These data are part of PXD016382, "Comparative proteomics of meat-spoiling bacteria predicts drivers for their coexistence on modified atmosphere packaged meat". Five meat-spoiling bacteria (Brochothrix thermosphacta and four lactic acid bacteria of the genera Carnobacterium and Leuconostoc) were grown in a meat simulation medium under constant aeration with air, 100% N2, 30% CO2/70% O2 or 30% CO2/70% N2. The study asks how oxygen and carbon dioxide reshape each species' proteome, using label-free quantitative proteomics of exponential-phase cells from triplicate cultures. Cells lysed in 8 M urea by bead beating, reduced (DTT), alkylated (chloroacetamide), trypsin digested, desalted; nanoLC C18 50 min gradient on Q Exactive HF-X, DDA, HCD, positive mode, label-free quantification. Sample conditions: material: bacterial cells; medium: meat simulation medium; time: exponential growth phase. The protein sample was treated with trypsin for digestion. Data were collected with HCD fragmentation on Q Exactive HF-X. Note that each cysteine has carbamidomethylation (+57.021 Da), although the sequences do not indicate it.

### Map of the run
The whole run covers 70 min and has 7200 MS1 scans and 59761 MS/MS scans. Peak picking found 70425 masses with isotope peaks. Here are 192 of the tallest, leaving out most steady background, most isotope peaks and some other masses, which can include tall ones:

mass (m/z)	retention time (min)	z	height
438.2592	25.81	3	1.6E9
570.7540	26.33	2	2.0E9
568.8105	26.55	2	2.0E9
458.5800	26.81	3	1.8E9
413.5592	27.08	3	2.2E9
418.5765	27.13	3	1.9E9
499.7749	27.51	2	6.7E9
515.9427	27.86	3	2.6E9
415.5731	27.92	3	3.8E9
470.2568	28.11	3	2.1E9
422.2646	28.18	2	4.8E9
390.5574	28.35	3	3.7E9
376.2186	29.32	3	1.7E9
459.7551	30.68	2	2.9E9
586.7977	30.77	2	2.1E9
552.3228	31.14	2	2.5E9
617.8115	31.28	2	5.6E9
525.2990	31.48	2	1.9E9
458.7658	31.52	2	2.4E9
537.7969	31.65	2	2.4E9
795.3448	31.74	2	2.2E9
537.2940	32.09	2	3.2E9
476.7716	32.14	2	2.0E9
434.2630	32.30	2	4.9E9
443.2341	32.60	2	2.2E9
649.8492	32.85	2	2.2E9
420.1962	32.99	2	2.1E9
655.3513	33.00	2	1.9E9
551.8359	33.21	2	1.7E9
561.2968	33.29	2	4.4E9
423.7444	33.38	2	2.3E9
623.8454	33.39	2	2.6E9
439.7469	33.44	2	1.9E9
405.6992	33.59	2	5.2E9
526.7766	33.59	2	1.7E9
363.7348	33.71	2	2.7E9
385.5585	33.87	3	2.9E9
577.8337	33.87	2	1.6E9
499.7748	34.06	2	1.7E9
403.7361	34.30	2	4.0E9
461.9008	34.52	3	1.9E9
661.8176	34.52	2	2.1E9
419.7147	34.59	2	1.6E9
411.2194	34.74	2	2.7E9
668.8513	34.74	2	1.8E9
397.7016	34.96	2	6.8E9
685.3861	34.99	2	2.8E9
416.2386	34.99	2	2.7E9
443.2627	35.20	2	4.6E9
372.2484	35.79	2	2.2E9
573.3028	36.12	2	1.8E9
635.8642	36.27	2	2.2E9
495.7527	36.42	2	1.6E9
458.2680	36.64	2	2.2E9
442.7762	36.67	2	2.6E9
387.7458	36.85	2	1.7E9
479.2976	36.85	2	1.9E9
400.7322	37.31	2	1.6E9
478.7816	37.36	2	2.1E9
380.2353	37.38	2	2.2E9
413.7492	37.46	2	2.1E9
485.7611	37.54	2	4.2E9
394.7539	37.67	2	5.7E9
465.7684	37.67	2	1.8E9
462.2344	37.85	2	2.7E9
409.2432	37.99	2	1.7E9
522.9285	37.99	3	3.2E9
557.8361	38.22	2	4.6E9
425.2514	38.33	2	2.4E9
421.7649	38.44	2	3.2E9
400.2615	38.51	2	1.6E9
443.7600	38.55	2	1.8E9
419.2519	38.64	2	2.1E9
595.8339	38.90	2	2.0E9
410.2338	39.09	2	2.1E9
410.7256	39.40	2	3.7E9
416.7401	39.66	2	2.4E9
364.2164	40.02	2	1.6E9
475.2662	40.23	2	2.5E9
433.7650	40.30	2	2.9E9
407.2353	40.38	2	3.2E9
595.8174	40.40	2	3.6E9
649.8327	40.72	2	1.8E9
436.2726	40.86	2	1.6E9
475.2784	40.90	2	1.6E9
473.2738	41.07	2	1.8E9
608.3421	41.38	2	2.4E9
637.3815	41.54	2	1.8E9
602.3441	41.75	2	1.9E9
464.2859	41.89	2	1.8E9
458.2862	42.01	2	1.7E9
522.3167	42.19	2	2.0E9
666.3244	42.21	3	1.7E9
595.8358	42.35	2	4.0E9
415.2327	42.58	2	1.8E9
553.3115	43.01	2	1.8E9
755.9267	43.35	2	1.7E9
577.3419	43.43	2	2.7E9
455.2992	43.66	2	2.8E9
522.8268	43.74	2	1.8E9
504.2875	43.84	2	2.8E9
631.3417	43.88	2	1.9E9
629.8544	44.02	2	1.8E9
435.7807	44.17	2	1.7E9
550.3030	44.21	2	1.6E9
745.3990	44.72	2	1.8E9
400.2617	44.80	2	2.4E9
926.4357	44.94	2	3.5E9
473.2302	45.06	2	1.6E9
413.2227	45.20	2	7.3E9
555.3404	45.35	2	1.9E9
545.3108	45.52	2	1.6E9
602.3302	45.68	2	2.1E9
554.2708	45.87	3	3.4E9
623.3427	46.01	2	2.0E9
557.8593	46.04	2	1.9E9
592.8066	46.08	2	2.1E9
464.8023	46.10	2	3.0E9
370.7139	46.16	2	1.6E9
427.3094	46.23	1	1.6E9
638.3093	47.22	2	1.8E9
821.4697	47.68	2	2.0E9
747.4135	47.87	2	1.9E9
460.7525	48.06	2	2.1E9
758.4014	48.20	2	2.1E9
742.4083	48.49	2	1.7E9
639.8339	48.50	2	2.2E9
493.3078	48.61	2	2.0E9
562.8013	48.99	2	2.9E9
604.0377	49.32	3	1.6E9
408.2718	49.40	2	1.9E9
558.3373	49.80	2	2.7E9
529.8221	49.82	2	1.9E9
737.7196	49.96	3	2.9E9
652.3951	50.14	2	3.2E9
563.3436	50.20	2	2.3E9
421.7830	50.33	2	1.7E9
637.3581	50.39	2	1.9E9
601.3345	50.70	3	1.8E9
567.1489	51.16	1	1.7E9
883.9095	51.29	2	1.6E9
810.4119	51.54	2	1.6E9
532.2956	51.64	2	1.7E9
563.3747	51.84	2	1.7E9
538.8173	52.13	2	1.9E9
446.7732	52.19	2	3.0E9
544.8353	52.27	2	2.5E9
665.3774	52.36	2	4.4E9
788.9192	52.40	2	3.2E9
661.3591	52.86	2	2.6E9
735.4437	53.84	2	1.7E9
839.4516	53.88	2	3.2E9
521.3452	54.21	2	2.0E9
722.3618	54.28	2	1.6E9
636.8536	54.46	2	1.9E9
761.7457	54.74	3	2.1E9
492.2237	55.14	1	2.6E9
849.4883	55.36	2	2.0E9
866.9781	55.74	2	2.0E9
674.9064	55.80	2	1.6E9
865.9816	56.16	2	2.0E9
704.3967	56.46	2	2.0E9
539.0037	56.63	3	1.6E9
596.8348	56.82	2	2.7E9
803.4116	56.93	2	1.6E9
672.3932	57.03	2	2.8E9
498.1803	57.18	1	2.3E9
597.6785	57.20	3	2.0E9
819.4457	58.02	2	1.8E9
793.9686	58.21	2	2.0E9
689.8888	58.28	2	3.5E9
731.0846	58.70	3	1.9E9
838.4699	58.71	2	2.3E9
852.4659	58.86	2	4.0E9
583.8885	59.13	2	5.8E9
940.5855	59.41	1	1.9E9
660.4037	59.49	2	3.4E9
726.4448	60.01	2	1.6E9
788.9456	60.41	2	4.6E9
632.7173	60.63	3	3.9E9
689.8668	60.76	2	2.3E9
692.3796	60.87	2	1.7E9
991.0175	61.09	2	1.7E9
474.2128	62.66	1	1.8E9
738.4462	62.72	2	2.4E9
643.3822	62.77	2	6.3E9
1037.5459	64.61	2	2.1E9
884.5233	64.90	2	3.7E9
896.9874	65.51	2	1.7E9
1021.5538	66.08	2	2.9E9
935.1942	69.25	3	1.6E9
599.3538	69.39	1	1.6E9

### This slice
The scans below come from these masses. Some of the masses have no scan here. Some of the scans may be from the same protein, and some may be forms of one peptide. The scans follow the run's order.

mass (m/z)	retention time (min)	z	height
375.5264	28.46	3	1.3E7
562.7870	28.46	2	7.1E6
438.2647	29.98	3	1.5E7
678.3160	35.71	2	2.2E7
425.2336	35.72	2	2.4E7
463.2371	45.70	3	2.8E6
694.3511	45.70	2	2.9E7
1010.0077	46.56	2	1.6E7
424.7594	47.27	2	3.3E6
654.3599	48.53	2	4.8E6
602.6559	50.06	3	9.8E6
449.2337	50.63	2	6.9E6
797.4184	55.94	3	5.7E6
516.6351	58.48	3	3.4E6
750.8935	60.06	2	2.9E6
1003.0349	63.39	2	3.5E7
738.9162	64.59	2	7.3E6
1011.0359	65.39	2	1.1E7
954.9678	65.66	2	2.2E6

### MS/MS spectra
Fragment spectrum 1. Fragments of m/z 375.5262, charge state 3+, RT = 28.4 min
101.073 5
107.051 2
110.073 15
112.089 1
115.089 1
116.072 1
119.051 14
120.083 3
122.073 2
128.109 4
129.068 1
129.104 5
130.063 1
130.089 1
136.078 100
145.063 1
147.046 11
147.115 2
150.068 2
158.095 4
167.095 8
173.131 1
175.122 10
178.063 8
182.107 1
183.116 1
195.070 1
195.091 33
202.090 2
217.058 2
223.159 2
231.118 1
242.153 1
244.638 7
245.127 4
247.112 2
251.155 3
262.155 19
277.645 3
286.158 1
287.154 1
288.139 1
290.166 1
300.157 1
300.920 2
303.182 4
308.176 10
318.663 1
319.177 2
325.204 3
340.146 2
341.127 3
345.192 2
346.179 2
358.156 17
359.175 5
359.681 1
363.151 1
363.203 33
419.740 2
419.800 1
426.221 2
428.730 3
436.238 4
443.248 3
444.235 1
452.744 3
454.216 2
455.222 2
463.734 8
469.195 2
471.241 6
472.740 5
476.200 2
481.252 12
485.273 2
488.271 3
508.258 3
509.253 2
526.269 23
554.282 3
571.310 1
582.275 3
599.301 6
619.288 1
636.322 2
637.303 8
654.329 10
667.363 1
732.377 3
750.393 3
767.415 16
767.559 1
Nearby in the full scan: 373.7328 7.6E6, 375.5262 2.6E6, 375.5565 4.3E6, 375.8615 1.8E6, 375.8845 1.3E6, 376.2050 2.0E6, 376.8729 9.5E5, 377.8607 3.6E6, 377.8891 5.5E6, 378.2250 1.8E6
Fragment annotation:
175.122  y1
262.155  y2
363.203  y3
182.107  y3(2+)
526.269  y4
654.329  y5
767.415  y6
452.744  y7(2+)
481.252  y8(2+)
358.156  b3
471.241  b4
599.301  b5
300.157  b5(2+)
158.095  y1-NH3
245.127  y2-NH3
345.192  y3-H2O
346.179  y3-NH3
508.258  y4-H2O
636.322  y5-H2O
637.303  y5-NH3
318.663  y5-H2O(2+)
750.393  y6-NH3
472.740  y8-NH3(2+)
340.146  b3-H2O
582.275  b5-NH3
443.248  a4
571.310  a5
167.095  int. GH-CO
195.091  int. GH
223.159  int. HL-CO
242.153  int. LQ
251.155  int. HL
308.176  int. GHL
436.238  int. GHLQ
101.073  immonium Q
110.073  immonium H
112.089  immonium R-NH3
136.078  immonium Y
Likeliest peptide: YGHLQYTSR (confidence 99%)
Protein: DUF2129 domain-containing protein (ylbG, A0A1D2LWF4)

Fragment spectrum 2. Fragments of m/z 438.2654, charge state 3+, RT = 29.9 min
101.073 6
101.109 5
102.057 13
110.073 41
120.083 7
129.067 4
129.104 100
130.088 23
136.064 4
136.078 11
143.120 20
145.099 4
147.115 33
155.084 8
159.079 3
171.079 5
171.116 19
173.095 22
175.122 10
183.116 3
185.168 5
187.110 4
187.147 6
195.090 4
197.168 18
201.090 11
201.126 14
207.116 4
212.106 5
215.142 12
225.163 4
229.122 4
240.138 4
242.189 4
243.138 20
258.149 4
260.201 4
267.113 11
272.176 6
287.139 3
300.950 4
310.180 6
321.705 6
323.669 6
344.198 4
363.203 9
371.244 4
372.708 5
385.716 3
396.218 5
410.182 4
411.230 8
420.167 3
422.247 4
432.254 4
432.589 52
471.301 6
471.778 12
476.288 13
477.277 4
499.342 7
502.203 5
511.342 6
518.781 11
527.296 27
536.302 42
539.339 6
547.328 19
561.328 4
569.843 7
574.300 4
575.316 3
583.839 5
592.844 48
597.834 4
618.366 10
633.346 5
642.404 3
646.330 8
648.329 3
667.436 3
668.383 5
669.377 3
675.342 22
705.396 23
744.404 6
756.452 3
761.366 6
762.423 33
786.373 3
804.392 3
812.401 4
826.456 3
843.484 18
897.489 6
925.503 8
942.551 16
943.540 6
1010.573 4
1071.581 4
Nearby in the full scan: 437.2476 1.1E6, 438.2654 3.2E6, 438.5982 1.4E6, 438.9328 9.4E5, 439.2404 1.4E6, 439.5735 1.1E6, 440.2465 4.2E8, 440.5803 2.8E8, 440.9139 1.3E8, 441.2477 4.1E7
Fragment annotation:
147.115  y1
260.201  y2
471.301  y4
756.452  y6
843.484  y7
422.247  y7(2+)
942.551  y8
471.778  y8(2+)
536.302  y9(2+)
592.844  y10(2+)
242.189  b2
527.296  b9(2+)
583.839  b10(2+)
129.104  y1-H2O
130.088  y1-NH3
826.456  y7-NH3
225.163  b2-NH3
518.781  b9-NH3(2+)
101.109  a1
432.589  p-NH3(3+)
102.057  immonium E
Likeliest peptide: KIEVSERPNIK (confidence 99%)
Protein: DUF2129 domain-containing protein (ylbG, A0A1D2LWF4)
Looks chimeric with: IGSAAITSR [z=2] - b2 171.116, y1 175.122, b3 258.149, y3 363.203, y4 476.288, y5 547.328, y6 618.366, y7 705.396, y8 762.423

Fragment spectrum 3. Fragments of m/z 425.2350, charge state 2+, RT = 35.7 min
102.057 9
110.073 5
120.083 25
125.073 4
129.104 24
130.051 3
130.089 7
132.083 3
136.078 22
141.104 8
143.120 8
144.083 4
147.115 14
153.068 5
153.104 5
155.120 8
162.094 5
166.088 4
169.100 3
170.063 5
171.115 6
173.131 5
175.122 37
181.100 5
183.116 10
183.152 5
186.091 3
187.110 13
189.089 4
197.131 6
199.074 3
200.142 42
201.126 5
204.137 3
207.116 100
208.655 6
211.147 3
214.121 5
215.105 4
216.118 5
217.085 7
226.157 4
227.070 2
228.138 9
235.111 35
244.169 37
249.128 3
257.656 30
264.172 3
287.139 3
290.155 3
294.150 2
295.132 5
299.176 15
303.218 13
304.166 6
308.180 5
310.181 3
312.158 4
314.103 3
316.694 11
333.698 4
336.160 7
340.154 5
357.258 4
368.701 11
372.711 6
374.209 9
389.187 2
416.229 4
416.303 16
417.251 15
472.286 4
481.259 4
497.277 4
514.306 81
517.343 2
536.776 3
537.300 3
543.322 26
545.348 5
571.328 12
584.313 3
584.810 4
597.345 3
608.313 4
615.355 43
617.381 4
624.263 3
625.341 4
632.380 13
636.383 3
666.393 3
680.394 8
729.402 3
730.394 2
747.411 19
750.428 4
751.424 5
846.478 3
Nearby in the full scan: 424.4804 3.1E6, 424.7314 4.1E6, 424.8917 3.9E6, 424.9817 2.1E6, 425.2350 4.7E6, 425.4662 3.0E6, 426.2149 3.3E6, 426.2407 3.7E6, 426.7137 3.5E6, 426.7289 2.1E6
Fragment annotation:
175.122  y1
304.166  y2
417.251  y3
514.306  y4
257.656  y4(2+)
615.355  y5
308.180  y5(2+)
235.111  b2
336.160  b3
287.139  y2-NH3
497.277  y4-NH3
597.345  y5-H2O
299.176  y5-H2O(2+)
372.711  y6-H2O(2+)
207.116  a2
416.229  p-H2O(2+)
183.152  int. PI-CO
211.147  int. PI
249.128  int. FT
102.057  immonium E
120.083  immonium F
Likeliest peptide: SFTPIER (confidence 98%)
Protein: DUF2129 domain-containing protein (ylbG, A0A1D2LWF4)

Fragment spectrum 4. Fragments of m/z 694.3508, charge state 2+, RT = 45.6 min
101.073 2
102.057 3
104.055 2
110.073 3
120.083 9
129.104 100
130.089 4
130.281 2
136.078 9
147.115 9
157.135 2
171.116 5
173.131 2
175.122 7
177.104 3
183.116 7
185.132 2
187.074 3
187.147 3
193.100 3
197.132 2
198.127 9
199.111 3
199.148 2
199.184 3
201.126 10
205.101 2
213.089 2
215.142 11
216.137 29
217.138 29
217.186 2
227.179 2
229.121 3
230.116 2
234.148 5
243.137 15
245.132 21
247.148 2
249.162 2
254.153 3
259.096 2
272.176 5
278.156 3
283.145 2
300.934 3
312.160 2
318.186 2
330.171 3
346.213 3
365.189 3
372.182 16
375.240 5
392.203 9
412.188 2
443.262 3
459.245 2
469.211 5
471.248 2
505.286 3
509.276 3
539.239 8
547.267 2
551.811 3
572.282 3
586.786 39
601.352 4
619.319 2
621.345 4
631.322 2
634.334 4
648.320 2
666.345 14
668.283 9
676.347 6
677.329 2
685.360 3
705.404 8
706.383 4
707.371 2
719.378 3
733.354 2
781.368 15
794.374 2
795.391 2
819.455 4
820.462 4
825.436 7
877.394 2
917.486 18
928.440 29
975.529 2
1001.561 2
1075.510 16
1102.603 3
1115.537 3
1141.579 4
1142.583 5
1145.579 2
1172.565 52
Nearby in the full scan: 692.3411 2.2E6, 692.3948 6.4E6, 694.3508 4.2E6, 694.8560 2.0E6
Fragment annotation:
147.115  y1
278.156  y2
539.239  y4
668.283  y5
781.368  y6
928.440  y7
1075.510  y8
1172.565  y9
586.786  y9(2+)
216.137  b2
129.104  y1-H2O
130.089  y1-NH3
198.127  b2-H2O
199.111  b2-NH3
547.267  b9-NH3(2+)
392.203  int. PFF
505.286  int. PFFL
634.334  int. PFFLE
102.057  immonium E
104.055  immonium M
120.083  immonium F
Likeliest peptide: SKPFFLECTMK (confidence 99%)
Protein: Cof-type HAD-IIB family hydrolase (BTBSAS_40133, A0A291KEW8)

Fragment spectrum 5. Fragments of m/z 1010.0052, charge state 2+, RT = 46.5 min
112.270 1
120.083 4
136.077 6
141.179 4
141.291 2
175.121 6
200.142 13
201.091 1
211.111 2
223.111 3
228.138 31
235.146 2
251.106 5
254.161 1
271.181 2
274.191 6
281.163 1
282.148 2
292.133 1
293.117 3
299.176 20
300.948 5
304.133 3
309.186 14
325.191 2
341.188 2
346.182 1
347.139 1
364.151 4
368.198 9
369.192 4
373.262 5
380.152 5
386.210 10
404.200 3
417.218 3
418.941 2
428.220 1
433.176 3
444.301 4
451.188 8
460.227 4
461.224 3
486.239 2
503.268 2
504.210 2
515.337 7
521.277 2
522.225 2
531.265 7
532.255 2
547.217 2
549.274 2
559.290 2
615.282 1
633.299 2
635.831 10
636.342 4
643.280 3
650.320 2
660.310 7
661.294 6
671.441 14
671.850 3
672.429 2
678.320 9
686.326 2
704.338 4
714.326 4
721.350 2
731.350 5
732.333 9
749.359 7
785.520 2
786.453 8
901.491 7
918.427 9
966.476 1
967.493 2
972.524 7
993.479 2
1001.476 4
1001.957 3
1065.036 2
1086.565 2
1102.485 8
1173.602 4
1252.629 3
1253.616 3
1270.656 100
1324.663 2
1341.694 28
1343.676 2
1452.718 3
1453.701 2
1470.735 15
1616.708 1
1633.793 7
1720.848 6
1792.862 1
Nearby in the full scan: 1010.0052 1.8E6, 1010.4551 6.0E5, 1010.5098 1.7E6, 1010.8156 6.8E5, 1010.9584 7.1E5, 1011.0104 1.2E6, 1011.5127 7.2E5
Fragment annotation:
175.121  y1
274.191  y2
373.262  y3
444.301  y4
515.337  y5
786.453  y8
901.491  y9
972.524  y10
1086.565  y11
1173.602  y12
1270.656  y13
635.831  y13(2+)
1341.694  y14
1470.735  y15
1633.793  y16
1720.848  y17
228.138  b2
299.176  b3
386.210  b4
549.274  b5
678.320  b6
749.359  b7
1324.663  y14-NH3
1452.718  y15-H2O
1453.701  y15-NH3
211.111  b2-NH3
281.163  b3-H2O
282.148  b3-NH3
368.198  b4-H2O
531.265  b5-H2O
660.310  b6-H2O
661.294  b6-NH3
731.350  b7-H2O
732.333  b7-NH3
200.142  a2
271.181  a3
521.277  a5
650.320  a6
201.091  int. EA
223.111  int. SY-CO
251.106  int. SY
293.117  int. YE
380.152  int. SYE
451.188  int. ASYE
136.077  immonium Y
Likeliest peptide: NLASYEAPSNADDGVAAVVR (confidence 99%)
Protein: Cof-type HAD-IIB family hydrolase (BTBSAS_40133, A0A291KEW8)

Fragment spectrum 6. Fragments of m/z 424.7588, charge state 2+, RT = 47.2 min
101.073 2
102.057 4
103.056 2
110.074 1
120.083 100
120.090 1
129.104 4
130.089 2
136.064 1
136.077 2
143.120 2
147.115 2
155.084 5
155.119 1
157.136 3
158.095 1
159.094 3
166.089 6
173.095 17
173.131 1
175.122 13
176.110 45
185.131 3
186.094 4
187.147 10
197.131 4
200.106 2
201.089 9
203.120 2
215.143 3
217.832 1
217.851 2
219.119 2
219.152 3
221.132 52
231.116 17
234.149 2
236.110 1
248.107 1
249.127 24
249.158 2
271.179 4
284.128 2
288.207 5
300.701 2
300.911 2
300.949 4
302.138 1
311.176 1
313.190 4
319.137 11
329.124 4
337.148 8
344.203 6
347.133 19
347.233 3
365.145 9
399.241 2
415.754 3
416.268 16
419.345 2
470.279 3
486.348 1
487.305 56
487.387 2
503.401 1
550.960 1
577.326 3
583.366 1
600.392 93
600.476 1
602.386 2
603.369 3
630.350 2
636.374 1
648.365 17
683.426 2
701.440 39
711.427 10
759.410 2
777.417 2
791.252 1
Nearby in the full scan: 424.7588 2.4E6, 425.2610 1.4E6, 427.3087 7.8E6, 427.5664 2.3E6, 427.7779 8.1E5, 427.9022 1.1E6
Fragment annotation:
175.122  y1
288.207  y2
416.268  y3
487.305  y4
600.392  y5
300.701  y5(2+)
701.440  y6
249.127  b2
158.095  y1-NH3
271.179  y2-NH3
399.241  y3-NH3
470.279  y4-NH3
583.366  y5-NH3
683.426  y6-H2O
231.116  b2-H2O
344.203  b3-H2O
221.132  a2
415.754  p-H2O(2+)
157.136  int. LA-CO
185.131  int. LA
187.147  int. TL-CO
197.131  int. TL-H2O
200.106  int. AQ
215.143  int. TL
313.190  int. LAQ
101.073  immonium Q
120.083  immonium F
Likeliest peptide: FTLAQLR (confidence 99%)
Protein: Putative ABC transporter permease (BTBSAS_40042, A0A2X0QXU9)

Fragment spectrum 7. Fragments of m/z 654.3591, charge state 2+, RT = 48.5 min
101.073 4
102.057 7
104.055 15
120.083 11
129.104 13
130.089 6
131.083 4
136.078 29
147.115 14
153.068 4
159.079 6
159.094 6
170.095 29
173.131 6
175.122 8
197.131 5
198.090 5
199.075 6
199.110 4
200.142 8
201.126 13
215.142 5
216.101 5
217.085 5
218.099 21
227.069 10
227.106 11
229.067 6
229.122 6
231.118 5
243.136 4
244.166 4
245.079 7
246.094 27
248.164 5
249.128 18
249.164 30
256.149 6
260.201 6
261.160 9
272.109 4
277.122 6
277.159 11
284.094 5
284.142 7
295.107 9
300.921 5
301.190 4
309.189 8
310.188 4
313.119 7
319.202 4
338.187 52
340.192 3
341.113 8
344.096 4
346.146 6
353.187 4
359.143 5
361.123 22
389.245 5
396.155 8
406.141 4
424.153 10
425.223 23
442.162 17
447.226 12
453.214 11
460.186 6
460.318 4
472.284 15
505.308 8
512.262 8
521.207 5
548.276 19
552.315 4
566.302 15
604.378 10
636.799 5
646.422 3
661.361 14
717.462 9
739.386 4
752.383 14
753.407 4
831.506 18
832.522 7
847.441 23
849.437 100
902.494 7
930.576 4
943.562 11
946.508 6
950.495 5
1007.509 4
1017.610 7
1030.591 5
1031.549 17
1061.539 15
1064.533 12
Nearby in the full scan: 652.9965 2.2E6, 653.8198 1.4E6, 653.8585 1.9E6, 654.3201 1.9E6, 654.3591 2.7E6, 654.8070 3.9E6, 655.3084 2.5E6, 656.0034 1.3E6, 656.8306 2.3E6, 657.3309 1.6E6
Fragment annotation:
147.115  y1
248.164  y2
319.202  y3
505.308  y5
604.378  y6
717.462  y7
943.562  y9
472.284  y9(2+)
1030.591  y10
277.122  b2
129.104  y1-H2O
130.089  y1-NH3
301.190  y3-H2O
346.146  b3-H2O
102.057  a1
249.128  a2
120.083  immonium F
Likeliest peptide: EFSPEIVSVATK via the M+1 peak (confidence 90%)
Protein: 1-deoxy-D-xylulose 5-phosphate reductoisomerase (dxr, A0A1D2L3K1)

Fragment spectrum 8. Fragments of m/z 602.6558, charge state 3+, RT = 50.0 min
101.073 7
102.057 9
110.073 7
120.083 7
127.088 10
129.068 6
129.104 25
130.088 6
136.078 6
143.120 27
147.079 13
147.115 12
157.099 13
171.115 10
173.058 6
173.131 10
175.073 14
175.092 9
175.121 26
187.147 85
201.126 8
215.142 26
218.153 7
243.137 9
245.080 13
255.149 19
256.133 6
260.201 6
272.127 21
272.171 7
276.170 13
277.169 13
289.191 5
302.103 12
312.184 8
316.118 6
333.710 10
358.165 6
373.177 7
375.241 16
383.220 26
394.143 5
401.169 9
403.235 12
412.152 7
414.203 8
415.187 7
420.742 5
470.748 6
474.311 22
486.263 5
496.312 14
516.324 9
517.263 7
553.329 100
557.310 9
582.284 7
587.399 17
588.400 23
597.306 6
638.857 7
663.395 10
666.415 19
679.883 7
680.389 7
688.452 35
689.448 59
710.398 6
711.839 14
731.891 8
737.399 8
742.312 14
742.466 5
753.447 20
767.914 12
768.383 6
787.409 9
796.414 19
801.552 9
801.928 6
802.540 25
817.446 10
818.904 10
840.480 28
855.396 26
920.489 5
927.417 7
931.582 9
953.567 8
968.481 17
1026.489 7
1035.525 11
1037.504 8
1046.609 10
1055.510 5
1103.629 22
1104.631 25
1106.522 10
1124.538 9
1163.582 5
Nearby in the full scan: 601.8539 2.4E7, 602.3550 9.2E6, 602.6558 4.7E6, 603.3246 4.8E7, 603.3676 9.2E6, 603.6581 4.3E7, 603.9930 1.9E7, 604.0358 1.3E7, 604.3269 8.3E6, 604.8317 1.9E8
Fragment annotation:
147.115  y1
260.201  y2
920.489  y8
1035.525  y9
638.857  y11(2+)
731.891  y13(2+)
796.414  y14(2+)
215.142  b2
129.104  y1-H2O
130.088  y1-NH3
787.409  y14-H2O(2+)
187.147  a2
101.073  immonium Q
102.057  immonium E
120.083  immonium F
Likeliest peptide: TLEADLKDGFEQAQLK (confidence 99%)
Protein: High-affinity heme uptake system protein IsdE (isdE, A0A291KI21)
Looks chimeric with: SSVDSHELLSSLGLAHR [z=3] - b2 175.073, y1 175.121, y2 312.184, y3 383.220, y5 553.329, y6 666.415, b7 742.312, y7 753.447, y8 840.480, b8 855.396, y9 953.567, b9 968.481, b10 1055.510

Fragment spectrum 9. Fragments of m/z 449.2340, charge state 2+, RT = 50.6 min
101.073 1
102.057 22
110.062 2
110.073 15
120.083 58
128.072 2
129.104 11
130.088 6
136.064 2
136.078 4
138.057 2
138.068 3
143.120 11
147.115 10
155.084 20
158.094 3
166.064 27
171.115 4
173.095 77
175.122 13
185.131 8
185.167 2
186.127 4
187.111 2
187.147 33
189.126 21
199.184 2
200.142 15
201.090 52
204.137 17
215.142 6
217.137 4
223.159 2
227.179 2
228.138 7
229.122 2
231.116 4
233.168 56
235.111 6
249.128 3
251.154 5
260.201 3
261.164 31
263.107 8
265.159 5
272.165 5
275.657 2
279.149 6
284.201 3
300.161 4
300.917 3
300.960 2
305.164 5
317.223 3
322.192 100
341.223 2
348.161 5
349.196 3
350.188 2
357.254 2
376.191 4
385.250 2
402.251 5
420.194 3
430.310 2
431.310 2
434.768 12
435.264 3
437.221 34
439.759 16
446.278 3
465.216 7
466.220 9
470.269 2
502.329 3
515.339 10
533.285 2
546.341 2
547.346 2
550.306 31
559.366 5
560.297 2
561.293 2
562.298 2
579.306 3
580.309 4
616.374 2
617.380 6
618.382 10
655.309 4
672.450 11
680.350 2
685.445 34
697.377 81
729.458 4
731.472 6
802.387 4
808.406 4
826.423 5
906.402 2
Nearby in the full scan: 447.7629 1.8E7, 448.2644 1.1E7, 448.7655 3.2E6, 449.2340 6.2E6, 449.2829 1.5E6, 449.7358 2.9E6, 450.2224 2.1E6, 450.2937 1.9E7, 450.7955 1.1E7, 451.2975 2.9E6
Fragment annotation:
175.122  y1
322.192  y2
437.221  y3
550.306  y4
275.657  y4(2+)
697.377  y5
349.196  y5(2+)
826.423  y6
201.090  b2
348.161  b3
158.094  y1-NH3
305.164  y2-NH3
420.194  y3-NH3
533.285  y4-NH3
680.350  y5-NH3
808.406  y6-H2O
173.095  a2
229.122  int. LD
233.168  int. FL-CO
235.111  int. DF-CO
261.164  int. FL
263.107  int. DF
376.191  int. FLD
102.057  immonium E
120.083  immonium F
Likeliest peptide: AEFLDFR (confidence 99%)
Protein: High-affinity heme uptake system protein IsdE (isdE, A0A291KI21)

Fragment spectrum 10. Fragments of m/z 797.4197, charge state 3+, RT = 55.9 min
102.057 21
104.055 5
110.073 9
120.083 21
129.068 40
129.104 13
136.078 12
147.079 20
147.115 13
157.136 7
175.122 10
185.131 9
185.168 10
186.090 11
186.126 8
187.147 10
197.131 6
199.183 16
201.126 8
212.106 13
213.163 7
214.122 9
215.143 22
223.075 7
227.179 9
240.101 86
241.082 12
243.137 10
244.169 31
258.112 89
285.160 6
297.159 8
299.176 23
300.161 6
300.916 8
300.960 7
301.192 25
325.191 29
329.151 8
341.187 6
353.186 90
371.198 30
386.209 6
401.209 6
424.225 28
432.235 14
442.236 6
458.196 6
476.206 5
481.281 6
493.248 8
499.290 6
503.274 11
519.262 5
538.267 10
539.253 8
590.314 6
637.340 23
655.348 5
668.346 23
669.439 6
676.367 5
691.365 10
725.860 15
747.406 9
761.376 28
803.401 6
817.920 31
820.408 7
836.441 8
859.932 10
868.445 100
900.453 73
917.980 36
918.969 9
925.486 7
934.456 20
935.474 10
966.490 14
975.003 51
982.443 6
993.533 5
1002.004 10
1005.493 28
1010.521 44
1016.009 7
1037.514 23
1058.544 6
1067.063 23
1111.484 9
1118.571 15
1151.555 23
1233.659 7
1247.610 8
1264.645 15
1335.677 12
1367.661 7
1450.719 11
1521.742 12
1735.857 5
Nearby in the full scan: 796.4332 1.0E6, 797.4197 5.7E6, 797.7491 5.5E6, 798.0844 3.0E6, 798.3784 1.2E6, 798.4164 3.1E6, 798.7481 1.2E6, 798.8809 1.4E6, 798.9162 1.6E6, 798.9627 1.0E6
Fragment annotation:
147.115  y1
244.169  y2
301.192  y3
432.235  y4
503.274  y5
803.401  y7
900.453  y8
1037.514  y9
519.262  y9(2+)
1151.555  y10
1264.645  y11
1335.677  y12
668.346  y12(2+)
1450.719  y13
725.860  y13(2+)
1521.742  y14
761.376  y14(2+)
817.920  y15(2+)
868.445  y16(2+)
917.980  y17(2+)
975.003  y18(2+)
1010.521  y19(2+)
1067.063  y20(2+)
258.112  b2
371.198  b3
442.236  b4
655.348  b6
129.104  y1-H2O
1247.610  y11-NH3
859.932  y16-NH3(2+)
966.490  y18-NH3(2+)
1002.004  y19-NH3(2+)
1058.544  y20-NH3(2+)
240.101  b2-H2O
241.082  b2-NH3
353.186  b3-H2O
424.225  b4-H2O
538.267  b5-H2O
539.253  b5-NH3
637.340  b6-H2O
935.474  b17-H2O(2+)
102.057  a1
157.136  int. LA-CO
185.131  int. LA
186.090  int. AN
186.126  int. NV-CO
187.147  int. TL-CO
197.131  int. TL-H2O
201.126  int. VT
212.106  int. PN
214.122  int. NV
215.143  int. TL
285.160  int. ANV
299.176  int. LAN
300.161  int. LAD
386.209  int. ANVT
401.209  int. TLAD
104.055  immonium M
110.073  immonium H
Likeliest peptide: EQLANVTLADALNHPNWAMGPK (confidence 90%)
Protein: 1-deoxy-D-xylulose 5-phosphate reductoisomerase (dxr, A0A1D2L3K1)

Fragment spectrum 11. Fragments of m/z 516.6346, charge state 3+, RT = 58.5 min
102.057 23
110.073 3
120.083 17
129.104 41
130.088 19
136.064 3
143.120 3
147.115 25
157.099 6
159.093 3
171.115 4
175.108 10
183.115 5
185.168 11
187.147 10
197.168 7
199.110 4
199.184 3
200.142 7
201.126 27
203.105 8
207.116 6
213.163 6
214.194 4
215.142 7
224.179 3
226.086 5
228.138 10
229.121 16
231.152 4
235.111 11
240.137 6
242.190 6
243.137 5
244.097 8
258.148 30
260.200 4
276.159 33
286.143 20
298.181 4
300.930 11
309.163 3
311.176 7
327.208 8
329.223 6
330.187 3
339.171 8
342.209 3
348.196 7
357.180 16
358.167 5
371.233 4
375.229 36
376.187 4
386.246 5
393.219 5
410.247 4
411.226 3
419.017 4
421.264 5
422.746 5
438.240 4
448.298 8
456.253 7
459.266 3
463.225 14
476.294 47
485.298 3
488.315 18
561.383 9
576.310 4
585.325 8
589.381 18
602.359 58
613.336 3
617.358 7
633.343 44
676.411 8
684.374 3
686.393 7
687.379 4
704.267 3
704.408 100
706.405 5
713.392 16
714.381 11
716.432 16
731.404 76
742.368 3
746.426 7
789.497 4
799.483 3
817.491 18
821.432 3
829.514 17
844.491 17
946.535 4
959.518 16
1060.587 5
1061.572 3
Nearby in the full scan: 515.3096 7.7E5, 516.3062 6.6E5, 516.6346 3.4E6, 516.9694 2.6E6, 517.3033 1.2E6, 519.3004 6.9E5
Fragment annotation:
147.115  y1
276.159  y2
375.229  y3
488.315  y4
602.359  y5
731.404  y6
844.491  y7
422.746  y7(2+)
959.518  y8
242.190  b2
329.223  b3
476.294  b4
589.381  b5
704.408  b6
817.491  b7
946.535  b8
1060.587  b9
129.104  y1-H2O
130.088  y1-NH3
258.148  y2-H2O
713.392  y6-H2O
714.381  y6-NH3
224.179  b2-H2O
459.266  b4-NH3
686.393  b6-H2O
687.379  b6-NH3
799.483  b7-H2O
214.194  a2
448.298  a4
561.383  a5
676.411  a6
789.497  a7
183.115  int. IS-H2O
185.168  int. LV-CO
200.142  int. NL-CO
201.126  int. IS
207.116  int. SF-CO
213.163  int. LV
215.142  int. IE-CO
226.086  int. EN-H2O
228.138  int. NL
229.121  int. LD
235.111  int. SF
243.137  int. IE
244.097  int. EN
327.208  int. NLV
330.187  int. ISF-H2O
339.171  int. IEN-H2O
342.209  int. LDI
348.196  int. ISF
357.180  int. IEN
358.167  int. DIE
456.253  int. ENLV
463.225  int. SFLD
102.057  immonium E
120.083  immonium F
Likeliest peptide: KISFLDIENLVEK (confidence 99%)
Protein: 1-deoxy-D-xylulose 5-phosphate reductoisomerase (dxr, A0A1D2L3K1)

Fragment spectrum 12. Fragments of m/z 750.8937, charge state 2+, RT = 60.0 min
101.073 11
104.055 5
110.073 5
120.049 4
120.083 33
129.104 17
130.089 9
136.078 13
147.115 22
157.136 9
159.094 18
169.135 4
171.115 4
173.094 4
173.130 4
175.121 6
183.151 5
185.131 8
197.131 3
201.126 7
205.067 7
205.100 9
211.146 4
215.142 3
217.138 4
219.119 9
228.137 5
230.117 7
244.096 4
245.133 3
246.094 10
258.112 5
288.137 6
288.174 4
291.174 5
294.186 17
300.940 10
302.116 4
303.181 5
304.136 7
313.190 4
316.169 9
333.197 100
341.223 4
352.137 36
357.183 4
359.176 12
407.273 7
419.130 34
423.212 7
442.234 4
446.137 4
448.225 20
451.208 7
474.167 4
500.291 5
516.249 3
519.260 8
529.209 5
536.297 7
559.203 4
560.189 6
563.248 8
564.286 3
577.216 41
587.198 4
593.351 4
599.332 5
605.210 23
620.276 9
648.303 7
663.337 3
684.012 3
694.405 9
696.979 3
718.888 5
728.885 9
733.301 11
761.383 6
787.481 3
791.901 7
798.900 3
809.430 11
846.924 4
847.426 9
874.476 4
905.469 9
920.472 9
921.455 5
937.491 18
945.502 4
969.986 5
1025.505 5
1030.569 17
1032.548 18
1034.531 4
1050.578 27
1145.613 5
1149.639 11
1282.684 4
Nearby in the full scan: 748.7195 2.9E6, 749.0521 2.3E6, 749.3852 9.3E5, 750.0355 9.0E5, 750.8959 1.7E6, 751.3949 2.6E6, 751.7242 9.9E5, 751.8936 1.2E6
Fragment annotation:
147.115  y1
294.186  y2
407.273  y3
593.351  y4
694.405  y5
809.430  y6
937.491  y7
1050.578  y8
1149.639  y9
205.100  b2
352.137  b3
451.208  b4
129.104  y1-H2O
130.089  y1-NH3
920.472  y7-NH3
288.137  b3-CH4SO
500.291  b5-CH4SO
423.212  a4
718.888  p-CH4SO(2+)
304.136  int. GM(ox)V
341.223  int. VLQ
357.183  int. LQD
516.249  int. DTWL
101.073  immonium Q
104.055  immonium M
120.083  immonium F
159.094  immonium W
Likeliest peptide: FGM(ox)VLQDTWLFK (confidence 99%)
Protein: ABC transporter ATP-binding protein (BTBSAS_160006, A0A1D2L2S1)

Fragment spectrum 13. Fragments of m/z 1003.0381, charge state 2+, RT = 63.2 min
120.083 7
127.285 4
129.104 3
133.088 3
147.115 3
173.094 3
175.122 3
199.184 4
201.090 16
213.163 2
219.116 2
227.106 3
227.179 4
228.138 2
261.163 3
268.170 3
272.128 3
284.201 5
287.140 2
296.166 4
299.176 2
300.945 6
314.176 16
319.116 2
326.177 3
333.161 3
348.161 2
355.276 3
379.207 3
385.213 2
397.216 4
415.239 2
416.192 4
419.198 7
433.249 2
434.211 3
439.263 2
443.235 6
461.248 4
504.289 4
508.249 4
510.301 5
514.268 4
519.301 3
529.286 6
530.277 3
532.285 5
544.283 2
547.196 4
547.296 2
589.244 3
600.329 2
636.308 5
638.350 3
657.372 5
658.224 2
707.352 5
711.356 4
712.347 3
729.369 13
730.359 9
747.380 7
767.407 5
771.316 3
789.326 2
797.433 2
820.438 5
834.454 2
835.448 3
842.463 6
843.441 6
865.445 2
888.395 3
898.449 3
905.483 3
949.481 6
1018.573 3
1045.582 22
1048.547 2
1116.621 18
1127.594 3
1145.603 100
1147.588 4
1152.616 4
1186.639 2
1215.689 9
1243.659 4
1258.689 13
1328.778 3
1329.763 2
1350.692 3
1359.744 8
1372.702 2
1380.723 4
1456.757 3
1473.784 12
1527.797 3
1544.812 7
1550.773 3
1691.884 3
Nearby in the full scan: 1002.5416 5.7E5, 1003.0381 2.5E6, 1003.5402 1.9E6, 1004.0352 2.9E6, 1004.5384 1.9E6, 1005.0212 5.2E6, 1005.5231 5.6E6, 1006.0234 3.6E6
Fragment annotation:
147.115  y1
379.207  y3
508.249  y4
636.308  y5
707.352  y6
820.438  y7
949.481  y8
1048.547  y9
1145.603  y10
1258.689  y11
1359.744  y12
1473.784  y13
1544.812  y14
1691.884  y15
201.090  b2
314.176  b3
461.248  b4
532.285  b5
747.380  b7
129.104  y1-H2O
1127.594  y10-H2O
1456.757  y13-NH3
1527.797  y14-NH3
296.166  b3-H2O
443.235  b4-H2O
514.268  b5-H2O
729.369  b7-H2O
730.359  b7-NH3
842.463  b8-H2O
843.441  b8-NH3
173.094  a2
433.249  a4
504.289  a5
219.116  int. FA
261.163  int. IF
287.140  int. ANT
326.177  int. PVE
333.161  int. FAN
434.211  int. FANT
439.263  int. IPVE
510.301  int. PVELA
120.083  immonium F
Likeliest peptide: EAIFANTIPVELAQEMTK (confidence 99%)
Protein: Cof-type HAD-IIB family hydrolase (BTBSAS_40133, A0A291KEW8)

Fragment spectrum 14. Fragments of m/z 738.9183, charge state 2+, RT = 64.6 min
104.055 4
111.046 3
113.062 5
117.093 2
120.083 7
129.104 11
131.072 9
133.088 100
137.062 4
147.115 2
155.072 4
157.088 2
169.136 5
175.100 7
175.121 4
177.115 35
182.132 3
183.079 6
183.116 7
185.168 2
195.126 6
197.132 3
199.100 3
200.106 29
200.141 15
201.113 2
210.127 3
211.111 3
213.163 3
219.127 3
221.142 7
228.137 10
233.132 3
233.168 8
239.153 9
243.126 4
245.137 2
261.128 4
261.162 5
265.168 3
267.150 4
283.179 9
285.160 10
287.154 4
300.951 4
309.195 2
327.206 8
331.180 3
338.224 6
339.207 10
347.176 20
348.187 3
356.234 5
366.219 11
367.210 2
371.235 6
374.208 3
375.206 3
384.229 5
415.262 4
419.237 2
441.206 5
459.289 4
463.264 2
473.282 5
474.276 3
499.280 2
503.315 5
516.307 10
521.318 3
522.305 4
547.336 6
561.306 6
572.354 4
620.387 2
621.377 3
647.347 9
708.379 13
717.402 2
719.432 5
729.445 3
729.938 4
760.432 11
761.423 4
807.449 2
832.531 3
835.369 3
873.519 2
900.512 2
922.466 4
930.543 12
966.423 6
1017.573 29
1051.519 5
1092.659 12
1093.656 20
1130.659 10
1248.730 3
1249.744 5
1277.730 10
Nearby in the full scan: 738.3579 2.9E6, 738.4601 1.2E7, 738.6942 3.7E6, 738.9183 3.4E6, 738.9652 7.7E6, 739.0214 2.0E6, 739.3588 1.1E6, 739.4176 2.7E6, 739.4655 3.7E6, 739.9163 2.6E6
Fragment annotation:
175.121  y1
516.307  y4
647.347  y5
760.432  y6
873.519  y7
930.543  y8
1017.573  y9
1130.659  y10
1277.730  y11
200.106  b2
347.176  b3
717.402  b7
499.280  y4-NH3
183.079  b2-NH3
371.235  int. ISGL
104.055  immonium M
120.083  immonium F
Likeliest peptide: AQFISGLIMPLMR (confidence 99%)
Protein: ABC transporter ATP-binding protein (BTBSAS_160006, A0A1D2L2S1)
Looks chimeric with: QVGVPYIVVFLNK [z=2] - y1 147.115, b2 228.137, b3 285.160, b4 384.229, y4 521.318, y5 620.387, y9 1092.659

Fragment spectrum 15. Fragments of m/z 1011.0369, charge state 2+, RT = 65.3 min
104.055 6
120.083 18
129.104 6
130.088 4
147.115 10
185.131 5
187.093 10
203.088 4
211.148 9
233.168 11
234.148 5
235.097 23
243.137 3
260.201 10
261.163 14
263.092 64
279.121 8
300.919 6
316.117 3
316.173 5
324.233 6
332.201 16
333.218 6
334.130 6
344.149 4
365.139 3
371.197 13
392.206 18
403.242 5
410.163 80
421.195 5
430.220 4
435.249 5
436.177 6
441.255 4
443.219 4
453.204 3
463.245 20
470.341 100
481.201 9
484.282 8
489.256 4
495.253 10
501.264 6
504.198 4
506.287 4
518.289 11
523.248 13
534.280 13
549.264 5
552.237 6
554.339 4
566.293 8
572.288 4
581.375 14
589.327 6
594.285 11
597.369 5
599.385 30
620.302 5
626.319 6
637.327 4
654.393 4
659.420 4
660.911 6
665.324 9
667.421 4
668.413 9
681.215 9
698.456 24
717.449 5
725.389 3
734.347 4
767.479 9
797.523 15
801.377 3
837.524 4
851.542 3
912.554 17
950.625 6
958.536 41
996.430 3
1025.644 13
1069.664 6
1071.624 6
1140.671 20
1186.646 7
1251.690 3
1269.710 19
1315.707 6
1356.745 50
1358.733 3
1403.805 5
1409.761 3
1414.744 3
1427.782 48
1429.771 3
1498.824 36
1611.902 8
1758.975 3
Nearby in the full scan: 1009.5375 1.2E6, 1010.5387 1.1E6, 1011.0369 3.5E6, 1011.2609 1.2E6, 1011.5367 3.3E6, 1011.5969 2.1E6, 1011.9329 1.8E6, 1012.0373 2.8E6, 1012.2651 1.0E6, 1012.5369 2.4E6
Fragment annotation:
147.115  y1
260.201  y2
470.341  y4
599.385  y5
698.456  y6
797.523  y7
912.554  y8
1025.644  y9
1140.671  y10
1269.710  y11
1356.745  y12
1427.782  y13
1498.824  y14
1611.902  y15
1758.975  y16
263.092  b2
410.163  b3
523.248  b4
594.285  b5
665.324  b6
996.430  b9
129.104  y1-H2O
130.088  y1-NH3
581.375  y5-H2O
1251.690  y11-H2O
1409.761  y13-H2O
734.347  b7-H2O
235.097  a2
495.253  a4
566.293  a5
637.327  a6
185.131  int. LA
211.148  int. PL
233.168  int. FL-CO
261.163  int. FL
279.121  int. MF
324.233  int. PLI
332.201  int. FLA
344.149  int. DLD
392.206  int. MFL
403.242  int. FLAA
443.219  int. DLDV
463.245  int. MFLA
104.055  immonium M
120.083  immonium F
Likeliest peptide: MMFLAASEDLDVVEPLIK (confidence 99%)
Protein: Cof-type HAD-IIB family hydrolase (BTBSAS_40133, A0A291KEW8)

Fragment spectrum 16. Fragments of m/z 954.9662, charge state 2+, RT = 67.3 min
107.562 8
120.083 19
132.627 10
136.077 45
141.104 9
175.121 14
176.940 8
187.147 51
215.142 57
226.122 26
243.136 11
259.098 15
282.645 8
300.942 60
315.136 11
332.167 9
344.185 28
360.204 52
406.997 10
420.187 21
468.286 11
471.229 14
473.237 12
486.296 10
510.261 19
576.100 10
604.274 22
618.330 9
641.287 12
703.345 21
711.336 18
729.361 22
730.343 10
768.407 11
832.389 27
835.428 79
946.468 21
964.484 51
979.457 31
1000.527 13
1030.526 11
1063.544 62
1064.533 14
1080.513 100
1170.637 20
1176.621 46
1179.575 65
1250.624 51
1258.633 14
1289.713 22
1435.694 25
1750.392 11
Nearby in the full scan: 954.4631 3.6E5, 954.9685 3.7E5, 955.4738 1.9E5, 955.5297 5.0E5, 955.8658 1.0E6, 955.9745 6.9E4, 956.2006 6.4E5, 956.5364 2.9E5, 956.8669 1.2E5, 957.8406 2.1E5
Fragment annotation: no assignments
Likeliest peptide: no reliable match

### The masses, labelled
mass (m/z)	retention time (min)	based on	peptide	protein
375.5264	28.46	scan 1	YGHLQYTSR	ylbG
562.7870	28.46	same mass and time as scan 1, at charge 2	YGHLQYTSR	ylbG
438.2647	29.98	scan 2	KIEVSERPNIK	ylbG
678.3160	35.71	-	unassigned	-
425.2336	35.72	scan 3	SFTPIER	ylbG
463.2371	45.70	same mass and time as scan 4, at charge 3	SKPFFLECTMK	Cof-type HAD-IIB family hydrolase (A0A291KEW8)
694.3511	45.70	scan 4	SKPFFLECTMK	Cof-type HAD-IIB family hydrolase (A0A291KEW8)
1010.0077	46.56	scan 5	NLASYEAPSNADDGVAAVVR	Cof-type HAD-IIB family hydrolase (A0A291KEW8)
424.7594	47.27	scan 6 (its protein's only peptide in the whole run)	FTLAQLR	Putative ABC transporter permease (A0A2X0QXU9) (rests on one peptide)
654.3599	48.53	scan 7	EFSPEIVSVATK via the M+1 peak	dxr
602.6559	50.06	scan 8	TLEADLKDGFEQAQLK	isdE
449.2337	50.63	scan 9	AEFLDFR	isdE
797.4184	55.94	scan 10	EQLANVTLADALNHPNWAMGPK	dxr
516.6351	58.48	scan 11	KISFLDIENLVEK	dxr
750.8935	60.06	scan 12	FGM(ox)VLQDTWLFK	ABC transporter ATP-binding protein (A0A1D2L2S1)
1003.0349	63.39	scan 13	EAIFANTIPVELAQEMTK	Cof-type HAD-IIB family hydrolase (A0A291KEW8)
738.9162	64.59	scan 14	AQFISGLIMPLMR	ABC transporter ATP-binding protein (A0A1D2L2S1)
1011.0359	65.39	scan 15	MMFLAASEDLDVVEPLIK	Cof-type HAD-IIB family hydrolase (A0A291KEW8)
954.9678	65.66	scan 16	unassigned	-

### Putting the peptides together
- Scans 1, 2 and 3: 3 peptides of DUF2129 domain-containing protein (ylbG, A0A1D2LWF4). These scans cover residues 2-8, 27-35 and 64-74 of its 92 residues.
- Scans 4, 5, 13 and 15: 4 peptides of Cof-type HAD-IIB family hydrolase (BTBSAS_40133, A0A291KEW8). These scans cover residues 80-97, 151-168, 180-190 and 243-262 of its 268 residues.
- Scans 7, 10 and 11: 3 peptides of 1-deoxy-D-xylulose 5-phosphate reductoisomerase (dxr, A0A1D2L3K1). These scans cover residues 47-58, 181-202 and 336-348 of its 379 residues.
- Scans 8 and 9: 2 peptides of High-affinity heme uptake system protein IsdE (isdE, A0A291KI21). These scans cover residues 115-137 of its 306 residues.
- Scans 12 and 14: 2 peptides of ABC transporter ATP-binding protein (BTBSAS_160006, A0A1D2L2S1). These scans cover residues 260-272 and 438-449 of its 602 residues.